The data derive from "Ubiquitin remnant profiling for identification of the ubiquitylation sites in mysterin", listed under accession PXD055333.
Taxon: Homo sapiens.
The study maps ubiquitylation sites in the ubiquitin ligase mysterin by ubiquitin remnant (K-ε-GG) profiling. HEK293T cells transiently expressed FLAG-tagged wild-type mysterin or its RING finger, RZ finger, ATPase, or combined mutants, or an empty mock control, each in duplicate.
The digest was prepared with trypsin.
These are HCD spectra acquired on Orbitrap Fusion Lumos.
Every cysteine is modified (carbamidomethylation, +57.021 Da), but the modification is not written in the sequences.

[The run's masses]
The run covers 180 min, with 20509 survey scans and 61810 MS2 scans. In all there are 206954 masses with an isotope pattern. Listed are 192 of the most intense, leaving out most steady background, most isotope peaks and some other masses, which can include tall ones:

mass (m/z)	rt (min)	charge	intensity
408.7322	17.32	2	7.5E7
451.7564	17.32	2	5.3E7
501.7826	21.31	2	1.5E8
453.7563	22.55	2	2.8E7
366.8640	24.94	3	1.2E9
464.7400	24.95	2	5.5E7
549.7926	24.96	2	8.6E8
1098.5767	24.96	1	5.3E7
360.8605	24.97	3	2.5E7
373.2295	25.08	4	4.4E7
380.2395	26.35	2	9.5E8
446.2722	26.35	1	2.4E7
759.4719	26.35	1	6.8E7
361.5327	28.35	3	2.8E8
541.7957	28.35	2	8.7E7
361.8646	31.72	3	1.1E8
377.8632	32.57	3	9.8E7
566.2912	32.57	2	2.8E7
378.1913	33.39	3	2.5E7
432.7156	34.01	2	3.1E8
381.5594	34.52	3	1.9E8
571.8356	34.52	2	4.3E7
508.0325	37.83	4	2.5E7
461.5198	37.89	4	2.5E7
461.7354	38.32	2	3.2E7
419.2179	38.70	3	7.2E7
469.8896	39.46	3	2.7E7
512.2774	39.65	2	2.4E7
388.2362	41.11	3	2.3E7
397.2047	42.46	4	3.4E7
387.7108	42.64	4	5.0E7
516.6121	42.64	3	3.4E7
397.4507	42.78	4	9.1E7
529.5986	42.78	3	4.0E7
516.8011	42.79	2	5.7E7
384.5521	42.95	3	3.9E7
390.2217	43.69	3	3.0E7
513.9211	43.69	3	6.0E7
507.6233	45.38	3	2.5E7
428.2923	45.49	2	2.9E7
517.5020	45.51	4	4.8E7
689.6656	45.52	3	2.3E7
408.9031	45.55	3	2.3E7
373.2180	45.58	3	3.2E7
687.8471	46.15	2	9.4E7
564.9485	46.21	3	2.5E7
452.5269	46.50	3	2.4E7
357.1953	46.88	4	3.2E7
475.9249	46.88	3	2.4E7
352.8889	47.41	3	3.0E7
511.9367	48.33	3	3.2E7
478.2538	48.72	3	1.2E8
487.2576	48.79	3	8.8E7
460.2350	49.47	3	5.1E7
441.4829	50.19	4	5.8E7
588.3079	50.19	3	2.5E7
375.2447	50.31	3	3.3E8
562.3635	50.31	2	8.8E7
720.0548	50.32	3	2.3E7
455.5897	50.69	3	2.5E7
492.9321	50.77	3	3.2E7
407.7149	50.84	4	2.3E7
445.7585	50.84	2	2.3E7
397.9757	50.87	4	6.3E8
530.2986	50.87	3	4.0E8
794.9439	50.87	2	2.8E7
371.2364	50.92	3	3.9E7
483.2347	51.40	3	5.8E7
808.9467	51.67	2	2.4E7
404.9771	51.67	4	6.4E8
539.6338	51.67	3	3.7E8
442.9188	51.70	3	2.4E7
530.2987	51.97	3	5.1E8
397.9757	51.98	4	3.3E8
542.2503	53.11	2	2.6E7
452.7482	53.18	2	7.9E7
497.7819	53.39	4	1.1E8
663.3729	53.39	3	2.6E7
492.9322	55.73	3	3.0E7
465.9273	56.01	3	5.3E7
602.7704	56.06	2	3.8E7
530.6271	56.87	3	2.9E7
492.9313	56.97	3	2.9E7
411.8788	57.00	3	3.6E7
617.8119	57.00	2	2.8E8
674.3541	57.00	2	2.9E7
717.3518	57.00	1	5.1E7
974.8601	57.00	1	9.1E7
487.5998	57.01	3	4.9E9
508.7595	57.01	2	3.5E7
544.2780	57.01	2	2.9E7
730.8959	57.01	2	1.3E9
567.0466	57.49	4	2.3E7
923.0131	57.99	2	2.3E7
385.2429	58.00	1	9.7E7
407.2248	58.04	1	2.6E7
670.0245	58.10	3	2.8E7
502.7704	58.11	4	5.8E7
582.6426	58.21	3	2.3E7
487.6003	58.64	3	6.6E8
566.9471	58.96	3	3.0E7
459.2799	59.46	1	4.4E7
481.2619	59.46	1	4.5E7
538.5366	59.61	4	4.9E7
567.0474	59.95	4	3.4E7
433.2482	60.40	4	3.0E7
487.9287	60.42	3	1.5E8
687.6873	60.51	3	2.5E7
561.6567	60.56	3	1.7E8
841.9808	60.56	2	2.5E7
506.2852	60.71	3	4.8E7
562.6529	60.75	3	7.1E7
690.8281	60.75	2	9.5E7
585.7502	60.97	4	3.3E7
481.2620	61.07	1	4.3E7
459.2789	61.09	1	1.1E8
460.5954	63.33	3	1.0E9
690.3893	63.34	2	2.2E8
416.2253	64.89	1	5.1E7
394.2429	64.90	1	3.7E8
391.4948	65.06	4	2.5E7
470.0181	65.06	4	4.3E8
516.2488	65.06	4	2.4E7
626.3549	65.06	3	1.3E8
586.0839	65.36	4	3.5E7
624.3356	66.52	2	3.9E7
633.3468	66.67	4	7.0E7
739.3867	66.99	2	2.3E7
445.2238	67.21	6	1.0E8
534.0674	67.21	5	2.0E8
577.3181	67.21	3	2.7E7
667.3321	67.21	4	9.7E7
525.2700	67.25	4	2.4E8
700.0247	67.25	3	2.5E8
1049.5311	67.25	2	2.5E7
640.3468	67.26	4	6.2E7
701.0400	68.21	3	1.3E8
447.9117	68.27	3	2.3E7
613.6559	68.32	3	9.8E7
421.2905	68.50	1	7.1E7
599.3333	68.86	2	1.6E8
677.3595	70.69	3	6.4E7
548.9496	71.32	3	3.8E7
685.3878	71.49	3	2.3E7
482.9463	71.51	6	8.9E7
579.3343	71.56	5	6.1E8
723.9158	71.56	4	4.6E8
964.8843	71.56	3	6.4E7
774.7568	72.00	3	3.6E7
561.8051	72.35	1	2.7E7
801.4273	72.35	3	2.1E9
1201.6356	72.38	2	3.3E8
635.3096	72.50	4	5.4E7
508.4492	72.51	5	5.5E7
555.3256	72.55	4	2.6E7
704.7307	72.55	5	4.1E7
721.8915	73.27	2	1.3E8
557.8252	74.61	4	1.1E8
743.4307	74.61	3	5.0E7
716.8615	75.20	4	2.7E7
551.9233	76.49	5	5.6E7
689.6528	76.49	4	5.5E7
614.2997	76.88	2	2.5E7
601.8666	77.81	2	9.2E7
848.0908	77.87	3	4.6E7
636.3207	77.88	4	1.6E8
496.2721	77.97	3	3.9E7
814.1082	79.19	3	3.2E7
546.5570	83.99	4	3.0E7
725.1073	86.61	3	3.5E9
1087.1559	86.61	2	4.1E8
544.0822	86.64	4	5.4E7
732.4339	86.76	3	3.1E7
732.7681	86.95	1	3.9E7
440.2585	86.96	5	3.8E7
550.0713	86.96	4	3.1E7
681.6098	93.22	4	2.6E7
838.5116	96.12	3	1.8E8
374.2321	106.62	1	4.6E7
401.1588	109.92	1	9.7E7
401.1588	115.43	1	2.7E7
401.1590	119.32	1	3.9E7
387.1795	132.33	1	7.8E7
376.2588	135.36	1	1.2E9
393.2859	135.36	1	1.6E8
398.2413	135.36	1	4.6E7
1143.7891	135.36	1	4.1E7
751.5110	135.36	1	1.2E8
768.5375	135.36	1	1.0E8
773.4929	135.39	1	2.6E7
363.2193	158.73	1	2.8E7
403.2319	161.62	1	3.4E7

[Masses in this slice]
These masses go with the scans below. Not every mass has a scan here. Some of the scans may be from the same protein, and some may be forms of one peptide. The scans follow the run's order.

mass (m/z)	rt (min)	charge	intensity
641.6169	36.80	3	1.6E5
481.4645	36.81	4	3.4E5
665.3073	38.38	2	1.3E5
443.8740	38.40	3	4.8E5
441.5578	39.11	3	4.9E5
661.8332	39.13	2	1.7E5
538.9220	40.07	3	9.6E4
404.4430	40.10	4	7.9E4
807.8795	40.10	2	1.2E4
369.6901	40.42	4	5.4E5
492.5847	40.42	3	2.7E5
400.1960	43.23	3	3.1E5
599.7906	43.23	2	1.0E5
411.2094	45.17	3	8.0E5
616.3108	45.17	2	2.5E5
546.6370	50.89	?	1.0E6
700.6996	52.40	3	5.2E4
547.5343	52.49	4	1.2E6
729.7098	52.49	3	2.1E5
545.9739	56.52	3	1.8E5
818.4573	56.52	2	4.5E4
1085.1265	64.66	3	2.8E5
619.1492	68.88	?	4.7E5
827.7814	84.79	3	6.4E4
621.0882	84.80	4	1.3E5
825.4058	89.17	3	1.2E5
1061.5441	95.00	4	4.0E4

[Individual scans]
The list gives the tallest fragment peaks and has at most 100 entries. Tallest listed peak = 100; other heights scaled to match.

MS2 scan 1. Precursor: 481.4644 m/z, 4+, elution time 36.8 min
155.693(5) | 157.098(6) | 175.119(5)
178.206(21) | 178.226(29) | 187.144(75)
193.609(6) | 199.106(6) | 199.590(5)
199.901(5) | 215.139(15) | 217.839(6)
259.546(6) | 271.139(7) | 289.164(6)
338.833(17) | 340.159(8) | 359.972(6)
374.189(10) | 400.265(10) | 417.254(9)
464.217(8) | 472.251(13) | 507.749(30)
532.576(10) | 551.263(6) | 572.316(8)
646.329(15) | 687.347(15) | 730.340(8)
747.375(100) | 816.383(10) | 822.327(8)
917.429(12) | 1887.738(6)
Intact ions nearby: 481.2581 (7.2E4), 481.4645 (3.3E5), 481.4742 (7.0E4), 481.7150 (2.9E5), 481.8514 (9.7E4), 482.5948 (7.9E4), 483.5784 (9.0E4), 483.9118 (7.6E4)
Proposed peptides:
  YK(gg)DDADSPTEDGDKPR	99%
From: E3 ubiquitin-protein ligase MGRN1 (MGRN1, O60291)
Ions assigned:
* 507.75 = y9^2
* 338.83 = y9^3
* 687.35 = y6
* 917.43 = y8
* 816.38 = y7
* 400.27 = y3
* 822.33 = b6
* 572.32 = y5
* 551.26 = y10^2
* 175.12 = y1

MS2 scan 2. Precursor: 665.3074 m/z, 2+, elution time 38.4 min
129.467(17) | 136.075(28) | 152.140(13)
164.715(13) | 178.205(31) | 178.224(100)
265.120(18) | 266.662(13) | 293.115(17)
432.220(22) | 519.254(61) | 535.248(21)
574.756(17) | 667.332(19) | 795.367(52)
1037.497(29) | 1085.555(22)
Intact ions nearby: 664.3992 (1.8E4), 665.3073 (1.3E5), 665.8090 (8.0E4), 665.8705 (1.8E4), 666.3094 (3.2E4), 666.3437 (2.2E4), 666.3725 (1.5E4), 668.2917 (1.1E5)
Proposed peptides:
  YEK(gg)EFSQER	99%
From: Palmitoyltransferase ZDHHC20 (ZDHHC20, Q5W0Z9)
Ions assigned:
* 519.25 = y4
* 795.37 = y6
* 1037.50 = y7
* 136.08 = imm Y
* 432.22 = y3
* 535.25 = b3
* 265.12 = a2
* 293.12 = b2

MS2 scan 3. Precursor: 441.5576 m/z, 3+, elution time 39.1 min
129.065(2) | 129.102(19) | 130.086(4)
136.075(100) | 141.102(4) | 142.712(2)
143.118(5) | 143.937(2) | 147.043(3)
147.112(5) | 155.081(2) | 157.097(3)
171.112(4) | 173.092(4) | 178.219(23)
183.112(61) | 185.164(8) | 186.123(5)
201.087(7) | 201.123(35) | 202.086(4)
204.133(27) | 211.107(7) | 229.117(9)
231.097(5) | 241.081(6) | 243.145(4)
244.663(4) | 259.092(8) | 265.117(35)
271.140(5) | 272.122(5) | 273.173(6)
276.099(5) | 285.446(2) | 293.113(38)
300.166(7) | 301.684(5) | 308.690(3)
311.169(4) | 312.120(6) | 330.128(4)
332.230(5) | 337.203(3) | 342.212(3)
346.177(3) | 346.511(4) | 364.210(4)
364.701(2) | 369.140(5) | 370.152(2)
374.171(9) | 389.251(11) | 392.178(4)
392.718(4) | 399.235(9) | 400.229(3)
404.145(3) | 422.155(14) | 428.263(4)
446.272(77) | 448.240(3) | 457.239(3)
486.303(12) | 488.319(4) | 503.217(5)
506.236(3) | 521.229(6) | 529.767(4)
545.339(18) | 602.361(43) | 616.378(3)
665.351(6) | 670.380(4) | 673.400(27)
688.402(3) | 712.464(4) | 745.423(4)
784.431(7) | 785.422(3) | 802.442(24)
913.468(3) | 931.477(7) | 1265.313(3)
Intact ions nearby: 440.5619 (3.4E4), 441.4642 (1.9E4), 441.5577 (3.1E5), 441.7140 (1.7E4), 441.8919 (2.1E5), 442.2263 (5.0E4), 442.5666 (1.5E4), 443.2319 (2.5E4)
Proposed peptides:
  EVYEEAGVK(gg)GK	99%
From: Diphosphoinositol polyphosphate phosphohydrolase 3-alpha (NUDT10, Q8NFP7) (or a close relative)
Ions assigned:
* 136.08 = imm Y
* 446.27 = y3
* 602.36 = y5
* 293.11 = int. YE
* 201.12 = a2
* 265.12 = int. YE-28
* 673.40 = y6
* 204.13 = y2
* 802.44 = y7
* 129.10 = y1-18
* 545.34 = y4
* 422.16 = int. YEE
* 374.17 = b3-18
* 399.24 = int. GVK(gg)
* 229.12 = b2
* 259.09 = int. EE
* 211.11 = b2-18
* 784.43 = y7-18
* 300.17 = int. K(gg)G
* 931.48 = y8
* 201.09 = int. EA
* 312.12 = int. EEA-18
* 241.08 = int. EE-18
* 521.23 = b4
* 273.17 = y4^2
* 503.22 = b4-18
* 186.12 = y2-18
* 301.68 = y5^2
* 147.11 = y1
* 231.10 = int. EE-28
* 330.13 = int. EEA
* 428.26 = y3-18
* 173.09 = int. EA-28
* 392.72 = y7-18^2
* 130.09 = y1-17
* 392.18 = b3
* 342.21 = int. VK(gg)
* 157.10 = int. GV
* 457.24 = y8-18^2
* 337.20 = y6^2
* 913.47 = y8-18
* 404.15 = int. YEE-18
* 785.42 = y7-17
* 129.07 = int. AG

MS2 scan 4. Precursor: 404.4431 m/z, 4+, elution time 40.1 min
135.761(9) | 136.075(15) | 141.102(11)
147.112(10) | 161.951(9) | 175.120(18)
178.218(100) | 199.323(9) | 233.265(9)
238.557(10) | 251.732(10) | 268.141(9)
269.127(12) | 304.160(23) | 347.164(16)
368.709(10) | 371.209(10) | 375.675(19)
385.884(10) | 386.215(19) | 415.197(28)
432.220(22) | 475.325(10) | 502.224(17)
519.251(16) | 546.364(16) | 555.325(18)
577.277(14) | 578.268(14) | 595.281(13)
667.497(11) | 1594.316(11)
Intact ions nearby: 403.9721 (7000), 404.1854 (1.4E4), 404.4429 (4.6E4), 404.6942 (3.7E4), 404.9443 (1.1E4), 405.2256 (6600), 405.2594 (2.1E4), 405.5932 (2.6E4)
Relative to scan 2, this peptide measures about 285.14 Da heavier. Recurring here: that scan's y3 and y4. Shifted by that mass: scan 2's b2 to 578.27 (b4 here).
Proposed peptides:
  ERYEK(gg)EFSQER	99%
From: Palmitoyltransferase ZDHHC20 (ZDHHC20, Q5W0Z9)
Ions assigned:
* 415.20 = y3-17
* 304.16 = y2
* 432.22 = y3
* 175.12 = y1
* 502.22 = y4-17
* 519.25 = y4
* 136.08 = imm Y
* 578.27 = b4
* 269.13 = b2-17
* 268.14 = b2-18

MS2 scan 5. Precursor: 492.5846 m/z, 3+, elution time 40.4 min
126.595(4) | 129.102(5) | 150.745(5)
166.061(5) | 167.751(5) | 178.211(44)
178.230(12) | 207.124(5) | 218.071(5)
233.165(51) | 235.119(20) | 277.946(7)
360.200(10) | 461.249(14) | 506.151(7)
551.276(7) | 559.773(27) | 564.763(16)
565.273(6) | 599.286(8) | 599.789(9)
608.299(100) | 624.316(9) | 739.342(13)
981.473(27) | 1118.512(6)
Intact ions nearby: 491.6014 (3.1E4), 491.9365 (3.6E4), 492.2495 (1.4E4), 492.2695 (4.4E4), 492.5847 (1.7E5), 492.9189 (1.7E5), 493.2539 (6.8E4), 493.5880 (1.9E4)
Proposed peptides:
  FIPHK(gg)DYTANR	99%
From: Mini-chromosome maintenance complex-binding protein (MCMBP, Q9BTE3)
Ions assigned:
* 608.30 = y9^2
* 233.17 = a2
* 559.77 = y8^2
* 981.47 = y7
* 235.12 = int. PH
* 461.25 = y4
* 739.34 = y6
* 360.20 = y3
* 624.32 = y5
* 599.79 = y9-17^2
* 207.12 = int. PH-28

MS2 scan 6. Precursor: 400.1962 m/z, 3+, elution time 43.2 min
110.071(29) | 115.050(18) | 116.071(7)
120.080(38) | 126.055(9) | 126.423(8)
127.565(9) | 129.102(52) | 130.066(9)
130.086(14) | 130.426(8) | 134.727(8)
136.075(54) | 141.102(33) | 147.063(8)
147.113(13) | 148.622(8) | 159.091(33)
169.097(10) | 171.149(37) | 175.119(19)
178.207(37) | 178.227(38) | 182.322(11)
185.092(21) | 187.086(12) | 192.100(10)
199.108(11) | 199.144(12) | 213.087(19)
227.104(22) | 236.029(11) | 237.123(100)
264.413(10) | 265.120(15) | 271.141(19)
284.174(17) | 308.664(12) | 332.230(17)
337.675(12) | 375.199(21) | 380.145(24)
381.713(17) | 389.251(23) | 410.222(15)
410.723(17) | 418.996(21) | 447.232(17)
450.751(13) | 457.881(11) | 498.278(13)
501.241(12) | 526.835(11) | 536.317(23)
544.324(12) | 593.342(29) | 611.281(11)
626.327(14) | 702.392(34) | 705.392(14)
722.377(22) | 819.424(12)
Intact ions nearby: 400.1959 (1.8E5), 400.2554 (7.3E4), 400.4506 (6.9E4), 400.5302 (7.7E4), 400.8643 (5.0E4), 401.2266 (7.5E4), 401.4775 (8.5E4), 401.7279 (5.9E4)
Proposed peptides:
  TYDPEGFK(gg)K	99%
From: Diphosphoinositol polyphosphate phosphohydrolase 3-alpha (NUDT10, Q8NFP7) (or a close relative)
Ions assigned:
* 237.12 = a2
* 136.08 = imm Y
* 129.10 = y1-18
* 120.08 = imm F
* 593.34 = y4
* 380.15 = b3
* 536.32 = y3
* 389.25 = y2
* 722.38 = y5
* 447.23 = int. GFK(gg)
* 265.12 = b2
* 410.22 = y6^2
* 130.09 = y1-17
* 147.11 = y1
* 819.42 = y6

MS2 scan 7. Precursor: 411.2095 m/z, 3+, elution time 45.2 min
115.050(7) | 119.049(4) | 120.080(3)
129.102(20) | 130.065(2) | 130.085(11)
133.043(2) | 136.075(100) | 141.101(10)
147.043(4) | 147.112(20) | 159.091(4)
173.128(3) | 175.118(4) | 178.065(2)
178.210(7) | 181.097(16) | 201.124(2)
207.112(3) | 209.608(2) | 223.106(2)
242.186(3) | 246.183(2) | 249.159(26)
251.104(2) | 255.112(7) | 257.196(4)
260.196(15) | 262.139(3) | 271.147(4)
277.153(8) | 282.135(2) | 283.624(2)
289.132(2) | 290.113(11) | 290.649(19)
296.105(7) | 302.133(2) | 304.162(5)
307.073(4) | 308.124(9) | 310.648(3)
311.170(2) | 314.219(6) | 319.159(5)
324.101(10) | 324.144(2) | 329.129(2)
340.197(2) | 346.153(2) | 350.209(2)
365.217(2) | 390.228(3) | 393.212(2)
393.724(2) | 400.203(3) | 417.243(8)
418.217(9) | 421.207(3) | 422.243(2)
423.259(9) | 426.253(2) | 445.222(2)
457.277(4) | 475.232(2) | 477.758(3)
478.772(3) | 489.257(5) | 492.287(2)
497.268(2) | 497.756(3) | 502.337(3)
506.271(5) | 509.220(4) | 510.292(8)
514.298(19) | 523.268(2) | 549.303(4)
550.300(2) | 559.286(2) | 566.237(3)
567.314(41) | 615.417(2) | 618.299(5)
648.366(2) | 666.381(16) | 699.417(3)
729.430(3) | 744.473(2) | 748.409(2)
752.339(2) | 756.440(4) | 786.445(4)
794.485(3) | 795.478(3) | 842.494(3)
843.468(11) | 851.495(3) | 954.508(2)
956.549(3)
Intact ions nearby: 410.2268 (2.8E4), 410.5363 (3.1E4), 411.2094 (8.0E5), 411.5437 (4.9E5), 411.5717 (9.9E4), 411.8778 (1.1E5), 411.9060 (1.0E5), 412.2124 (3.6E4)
Proposed peptides:
  YCK(gg)VGSYLK	99%
From: Ubiquitin carboxyl-terminal hydrolase MINDY-3 (MINDY3, Q9H8M7)
Ions assigned:
* 136.08 = imm Y
* 567.31 = y5
* 129.10 = y1-18
* 147.11 = y1
* 666.38 = y6
* 260.20 = y2
* 290.11 = int. GSY-18
* 130.09 = y1-17
* 324.10 = b2
* 308.12 = int. GSY
* 423.26 = y3
* 510.29 = y4
* 296.11 = a2
* 549.30 = y5-18
* 566.24 = b3
* 242.19 = y2-18
* 421.21 = int. GSYL
* 133.04 = imm C(cam)
* 648.37 = y6-18
* 283.62 = b3^2

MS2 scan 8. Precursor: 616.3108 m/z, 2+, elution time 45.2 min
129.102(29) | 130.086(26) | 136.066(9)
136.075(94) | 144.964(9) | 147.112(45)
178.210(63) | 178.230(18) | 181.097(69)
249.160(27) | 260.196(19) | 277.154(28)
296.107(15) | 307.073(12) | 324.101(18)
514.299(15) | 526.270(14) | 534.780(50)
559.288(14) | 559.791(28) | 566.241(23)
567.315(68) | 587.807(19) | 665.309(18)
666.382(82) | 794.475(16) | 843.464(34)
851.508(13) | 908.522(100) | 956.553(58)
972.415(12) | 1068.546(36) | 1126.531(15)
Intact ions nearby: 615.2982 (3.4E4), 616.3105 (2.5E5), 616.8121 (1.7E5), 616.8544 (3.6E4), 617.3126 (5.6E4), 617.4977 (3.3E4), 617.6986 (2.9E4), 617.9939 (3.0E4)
The same neutral mass as scan 7, at another charge and at about the same time. Shared peaks include scan 7's b2, b3, y1, y2, y5 and y6.
Proposed peptides:
  YCK(gg)VGSYLK	99%
From: Ubiquitin carboxyl-terminal hydrolase MINDY-3 (MINDY3, Q9H8M7)
Ions assigned:
* 908.52 = y7
* 136.08 = imm Y
* 666.38 = y6
* 567.32 = y5
* 534.78 = y8^2
* 147.11 = y1
* 1068.55 = y8
* 129.10 = y1-18
* 277.15 = int. YL
* 249.16 = int. YL-28
* 130.09 = y1-17
* 566.24 = b3
* 260.20 = y2
* 324.10 = b2
* 665.31 = b4
* 296.11 = a2
* 526.27 = y8-17^2
* 972.42 = b7

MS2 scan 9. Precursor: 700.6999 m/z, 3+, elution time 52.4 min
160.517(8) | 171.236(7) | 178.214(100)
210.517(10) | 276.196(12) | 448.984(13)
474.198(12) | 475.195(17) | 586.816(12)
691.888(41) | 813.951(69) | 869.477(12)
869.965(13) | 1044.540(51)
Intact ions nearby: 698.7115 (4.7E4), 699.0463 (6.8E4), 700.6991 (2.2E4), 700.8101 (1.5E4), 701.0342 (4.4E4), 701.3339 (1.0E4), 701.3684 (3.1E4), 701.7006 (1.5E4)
Proposed peptides:
  SGSNQPFPIKPLSESK(gg)NR	60%
From: Palmitoyltransferase ZDHHC20 (ZDHHC20, Q5W0Z9), if the peptide is right
Ions assigned:
* 813.95 = y13^2
* 1044.54 = y8
* 691.89 = y11^2
* 869.48 = y14-17^2
* 474.20 = b5
* 586.82 = y9^2

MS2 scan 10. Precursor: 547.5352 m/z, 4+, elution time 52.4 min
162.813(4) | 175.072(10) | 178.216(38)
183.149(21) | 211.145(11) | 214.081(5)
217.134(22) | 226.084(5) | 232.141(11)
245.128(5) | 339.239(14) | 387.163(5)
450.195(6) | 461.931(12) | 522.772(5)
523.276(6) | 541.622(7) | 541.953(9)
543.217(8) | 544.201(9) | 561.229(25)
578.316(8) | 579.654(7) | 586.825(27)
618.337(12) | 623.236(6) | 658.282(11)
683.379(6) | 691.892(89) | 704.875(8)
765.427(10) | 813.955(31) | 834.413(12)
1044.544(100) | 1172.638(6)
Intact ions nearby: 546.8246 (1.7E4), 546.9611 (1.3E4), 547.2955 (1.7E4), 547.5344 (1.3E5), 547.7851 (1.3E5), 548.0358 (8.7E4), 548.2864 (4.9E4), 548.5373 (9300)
Proposed peptides:
  SSGSNQPFPIKPLSESK(gg)NR	90%
From: Palmitoyltransferase ZDHHC20 (ZDHHC20, Q5W0Z9)
Ions assigned:
* 1044.54 = y8
* 691.89 = y11^2
* 813.96 = y13^2
* 586.83 = y9^2
* 561.23 = b6
* 217.13 = int. PF-28
* 183.15 = int. PI-28
* 339.24 = int. PIK
* 834.41 = y6
* 618.34 = y4
* 211.15 = int. PI
* 658.28 = b7
* 175.07 = b2
* 765.43 = y12^2
* 544.20 = b6-17
* 578.32 = y9-17^2
* 543.22 = b6-18
* 1172.64 = y9
* 523.28 = y8^2 13C
* 683.38 = y11-17^2
* 214.08 = b3-18
* 522.77 = y8^2
* 387.16 = int. GSNQ
* 245.13 = int. PF

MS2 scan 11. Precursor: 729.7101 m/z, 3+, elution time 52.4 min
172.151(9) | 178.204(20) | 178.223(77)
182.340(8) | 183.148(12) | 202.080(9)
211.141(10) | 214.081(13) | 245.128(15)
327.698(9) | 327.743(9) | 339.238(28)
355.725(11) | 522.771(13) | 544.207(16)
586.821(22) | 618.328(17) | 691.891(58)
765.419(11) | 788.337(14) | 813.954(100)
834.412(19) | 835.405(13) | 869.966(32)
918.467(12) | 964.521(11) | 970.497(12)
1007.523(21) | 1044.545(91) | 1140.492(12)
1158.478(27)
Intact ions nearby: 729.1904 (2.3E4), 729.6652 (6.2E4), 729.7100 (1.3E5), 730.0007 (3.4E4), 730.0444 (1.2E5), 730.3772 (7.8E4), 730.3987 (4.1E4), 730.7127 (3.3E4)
The same neutral mass as scan 10, in a different charge state and at about the same time. Recurring here: that scan's y4, y6, y8, y8^2, y9^2, y11^2, y12^2 and y13^2.
Proposed peptides:
  SSGSNQPFPIKPLSESK(gg)NR	90%
From: Palmitoyltransferase ZDHHC20 (ZDHHC20, Q5W0Z9)
Ions assigned:
* 813.95 = y13^2
* 1044.55 = y8
* 691.89 = y11^2
* 339.24 = int. PIK
* 586.82 = y9^2
* 834.41 = y6
* 618.33 = y4
* 544.21 = b6-17
* 245.13 = int. PF
* 214.08 = b3-18
* 522.77 = y8^2
* 765.42 = y12^2
* 202.08 = int. SN

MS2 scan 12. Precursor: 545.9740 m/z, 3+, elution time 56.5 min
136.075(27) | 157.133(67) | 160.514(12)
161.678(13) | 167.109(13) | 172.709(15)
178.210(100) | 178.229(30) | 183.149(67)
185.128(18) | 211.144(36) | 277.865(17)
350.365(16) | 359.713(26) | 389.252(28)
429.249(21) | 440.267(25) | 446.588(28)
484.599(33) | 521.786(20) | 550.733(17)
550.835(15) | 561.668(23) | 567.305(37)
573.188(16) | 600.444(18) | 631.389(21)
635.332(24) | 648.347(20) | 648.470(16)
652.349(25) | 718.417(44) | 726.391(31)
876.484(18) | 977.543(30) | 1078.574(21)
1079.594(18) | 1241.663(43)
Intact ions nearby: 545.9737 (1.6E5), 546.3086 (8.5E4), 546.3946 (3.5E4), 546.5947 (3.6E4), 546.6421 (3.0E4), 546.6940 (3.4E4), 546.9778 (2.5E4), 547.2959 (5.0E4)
Proposed peptides:
  ALPIYTTSASK(gg)TIR	99%
From: Palmitoyltransferase ZDHHC20 (ZDHHC20, Q5W0Z9)
Ions assigned:
* 157.13 = a2
* 718.42 = y5
* 1241.66 = y10
* 484.60 = y12^3
* 726.39 = y12^2
* 977.54 = y8
* 389.25 = y3
* 136.08 = imm Y
* 359.71 = y5^2
* 631.39 = y4
* 1078.57 = y9
* 876.48 = y7
* 185.13 = b2

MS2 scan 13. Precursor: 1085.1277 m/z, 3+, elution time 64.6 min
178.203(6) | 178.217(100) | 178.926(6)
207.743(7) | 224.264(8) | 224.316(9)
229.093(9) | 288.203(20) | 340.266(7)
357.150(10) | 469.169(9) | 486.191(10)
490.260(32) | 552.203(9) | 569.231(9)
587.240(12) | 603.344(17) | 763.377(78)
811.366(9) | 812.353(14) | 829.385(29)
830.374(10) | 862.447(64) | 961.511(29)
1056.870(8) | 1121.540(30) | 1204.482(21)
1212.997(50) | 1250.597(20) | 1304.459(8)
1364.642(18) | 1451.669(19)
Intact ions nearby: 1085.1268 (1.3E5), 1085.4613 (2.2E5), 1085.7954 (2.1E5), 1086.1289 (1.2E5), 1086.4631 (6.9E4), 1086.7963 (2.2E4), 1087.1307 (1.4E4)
Proposed peptides:
  NNQETK(gg)PSDDENSDNSNECVVCLSDLR	99%
From: E3 ubiquitin-protein ligase MGRN1 (MGRN1, O60291)
Ions assigned:
* 763.38 = y6
* 862.45 = y7
* 1213.00 = y21^2
* 490.26 = y4
* 1121.54 = y9
* 829.39 = b6
* 961.51 = y8
* 1204.48 = y21-17^2
* 288.20 = y2
* 1250.60 = y10
* 1451.67 = y12
* 1364.64 = y11
* 603.34 = y5
* 812.35 = b6-17
* 587.24 = b5
* 486.19 = b4
* 357.15 = b3
* 569.23 = b5-18
* 811.37 = b6-18
* 229.09 = b2
* 469.17 = b4-17

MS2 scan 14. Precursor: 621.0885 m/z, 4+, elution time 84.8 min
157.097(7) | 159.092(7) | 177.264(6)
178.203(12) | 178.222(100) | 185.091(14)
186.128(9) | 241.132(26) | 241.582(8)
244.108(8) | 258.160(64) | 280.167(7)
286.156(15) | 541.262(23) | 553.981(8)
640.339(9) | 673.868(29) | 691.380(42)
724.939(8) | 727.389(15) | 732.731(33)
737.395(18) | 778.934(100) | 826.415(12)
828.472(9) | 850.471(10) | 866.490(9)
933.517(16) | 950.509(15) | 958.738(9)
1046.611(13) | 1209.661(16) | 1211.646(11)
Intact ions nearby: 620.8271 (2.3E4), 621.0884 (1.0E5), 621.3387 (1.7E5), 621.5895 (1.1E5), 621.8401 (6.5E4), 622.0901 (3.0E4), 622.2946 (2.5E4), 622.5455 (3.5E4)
Proposed peptides:
  WVPSLNEVPLHYLK(gg)PNSFVK	90%
From: Mini-chromosome maintenance complex-binding protein (MCMBP, Q9BTE3)
Ions assigned:
* 778.93 = y12^2
* 258.16 = a2
* 691.38 = y6
* 732.73 = y18^3
* 673.87 = y10^2
* 541.26 = int. PSLNE
* 933.52 = y7
* 1209.66 = y9
* 286.16 = b2
* 185.09 = int. PS
* 1046.61 = y8
* 826.42 = b7
* 866.49 = int. PLHYLK(gg)
* 828.47 = y13^2
* 159.09 = imm W
* 157.10 = int. PS-28

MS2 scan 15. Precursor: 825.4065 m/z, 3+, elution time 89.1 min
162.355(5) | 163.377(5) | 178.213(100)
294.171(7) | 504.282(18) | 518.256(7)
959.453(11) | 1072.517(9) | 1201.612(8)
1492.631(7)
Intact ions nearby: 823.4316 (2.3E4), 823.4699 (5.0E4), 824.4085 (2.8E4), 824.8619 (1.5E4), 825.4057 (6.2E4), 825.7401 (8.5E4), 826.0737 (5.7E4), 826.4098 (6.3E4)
Proposed peptides:
  LLDSESQWLENGAEEGIVK(gg)SGV	60%
From: a variant or close relative of Palmitoyltransferase ZDHHC20 (ZDHHC20, Q5W0Z9), if the peptide is right
Ions assigned:
* 504.28 = y4
* 959.45 = b8
* 1072.52 = b9

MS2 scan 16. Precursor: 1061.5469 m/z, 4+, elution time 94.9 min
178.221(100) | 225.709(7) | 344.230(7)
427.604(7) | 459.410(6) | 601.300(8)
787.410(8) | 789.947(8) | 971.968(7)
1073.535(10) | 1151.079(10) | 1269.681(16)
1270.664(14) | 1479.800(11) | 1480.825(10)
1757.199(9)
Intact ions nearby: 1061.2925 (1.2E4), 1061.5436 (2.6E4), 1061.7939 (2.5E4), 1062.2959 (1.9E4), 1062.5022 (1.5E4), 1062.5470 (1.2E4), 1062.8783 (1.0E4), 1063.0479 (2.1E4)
Proposed peptides:
  RLETEASTGQQLNSLNLSSPFDLNFPLPGEK(gg)GPACLVK picked at isotope +1	55%
From: Mini-chromosome maintenance complex-binding protein (MCMBP, Q9BTE3), if the peptide is right
Ions assigned:
* 1269.68 = y11
* 1479.80 = y13
* 1073.54 = b10
* 601.30 = b11^2
* 787.41 = b7

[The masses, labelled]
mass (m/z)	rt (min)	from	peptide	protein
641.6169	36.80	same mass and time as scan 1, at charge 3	YK(gg)DDADSPTEDGDKPR	MGRN1
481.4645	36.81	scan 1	YK(gg)DDADSPTEDGDKPR	MGRN1
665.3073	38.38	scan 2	YEK(gg)EFSQER	ZDHHC20
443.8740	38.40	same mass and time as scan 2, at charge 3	YEK(gg)EFSQER	ZDHHC20
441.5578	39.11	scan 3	EVYEEAGVK(gg)GK	NUDT10 (or a close relative)
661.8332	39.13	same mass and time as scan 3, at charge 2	EVYEEAGVK(gg)GK	NUDT10 (or a close relative)
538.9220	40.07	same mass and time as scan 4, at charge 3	ERYEK(gg)EFSQER	ZDHHC20
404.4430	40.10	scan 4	ERYEK(gg)EFSQER	ZDHHC20
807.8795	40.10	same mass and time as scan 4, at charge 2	ERYEK(gg)EFSQER	ZDHHC20
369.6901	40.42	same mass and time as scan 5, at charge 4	FIPHK(gg)DYTANR	MCMBP
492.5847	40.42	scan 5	FIPHK(gg)DYTANR	MCMBP
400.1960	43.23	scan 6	TYDPEGFK(gg)K	NUDT10 (or a close relative)
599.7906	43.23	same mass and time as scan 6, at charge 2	TYDPEGFK(gg)K	NUDT10 (or a close relative)
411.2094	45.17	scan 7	YCK(gg)VGSYLK	MINDY3
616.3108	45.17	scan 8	YCK(gg)VGSYLK	MINDY3
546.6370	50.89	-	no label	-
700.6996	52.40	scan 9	SGSNQPFPIKPLSESK(gg)NR (uncertain)	ZDHHC20, if the peptide is right
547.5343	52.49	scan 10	SSGSNQPFPIKPLSESK(gg)NR	ZDHHC20
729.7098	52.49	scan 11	SSGSNQPFPIKPLSESK(gg)NR	ZDHHC20
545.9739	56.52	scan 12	ALPIYTTSASK(gg)TIR	ZDHHC20
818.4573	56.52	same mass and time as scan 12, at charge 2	ALPIYTTSASK(gg)TIR	ZDHHC20
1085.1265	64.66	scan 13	NNQETK(gg)PSDDENSDNSNECVVCLSDLR	MGRN1
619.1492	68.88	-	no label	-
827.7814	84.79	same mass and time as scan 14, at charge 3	WVPSLNEVPLHYLK(gg)PNSFVK	MCMBP
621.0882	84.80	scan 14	WVPSLNEVPLHYLK(gg)PNSFVK	MCMBP
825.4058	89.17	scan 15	LLDSESQWLENGAEEGIVK(gg)SGV (uncertain)	a variant or close relative of ZDHHC20, if the peptide is right
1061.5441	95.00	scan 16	RLETEASTGQQLNSLNLSSPFDLNFPLPGEK(gg)GPACLVK picked at isotope +1 (uncertain)	MCMBP, if the peptide is right

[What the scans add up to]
- Scans 1 and 13: 2 peptides of E3 ubiquitin-protein ligase MGRN1 (MGRN1, O60291). These scans cover residues 100-115 and 260-286 of its 552 residues.
- Scans 2, 4, 10, 11 and 12: 4 peptides of Palmitoyltransferase ZDHHC20 (ZDHHC20, Q5W0Z9). These scans cover residues 92-102, 113-126 and 315-333 of its 365 residues. Scans 9 and 15 may belong here too.
- Scans 3 and 6: 2 peptides of Diphosphoinositol polyphosphate phosphohydrolase 3-alpha (NUDT10, Q8NFP7). These scans cover residues 10-18 and 65-75 of its 164 residues. Each could also come from a close relative.
- Scans 5 and 14: 2 peptides of Mini-chromosome maintenance complex-binding protein (MCMBP, Q9BTE3). These scans cover residues 48-67 and 432-442 of its 642 residues. Scan 16 may belong here too.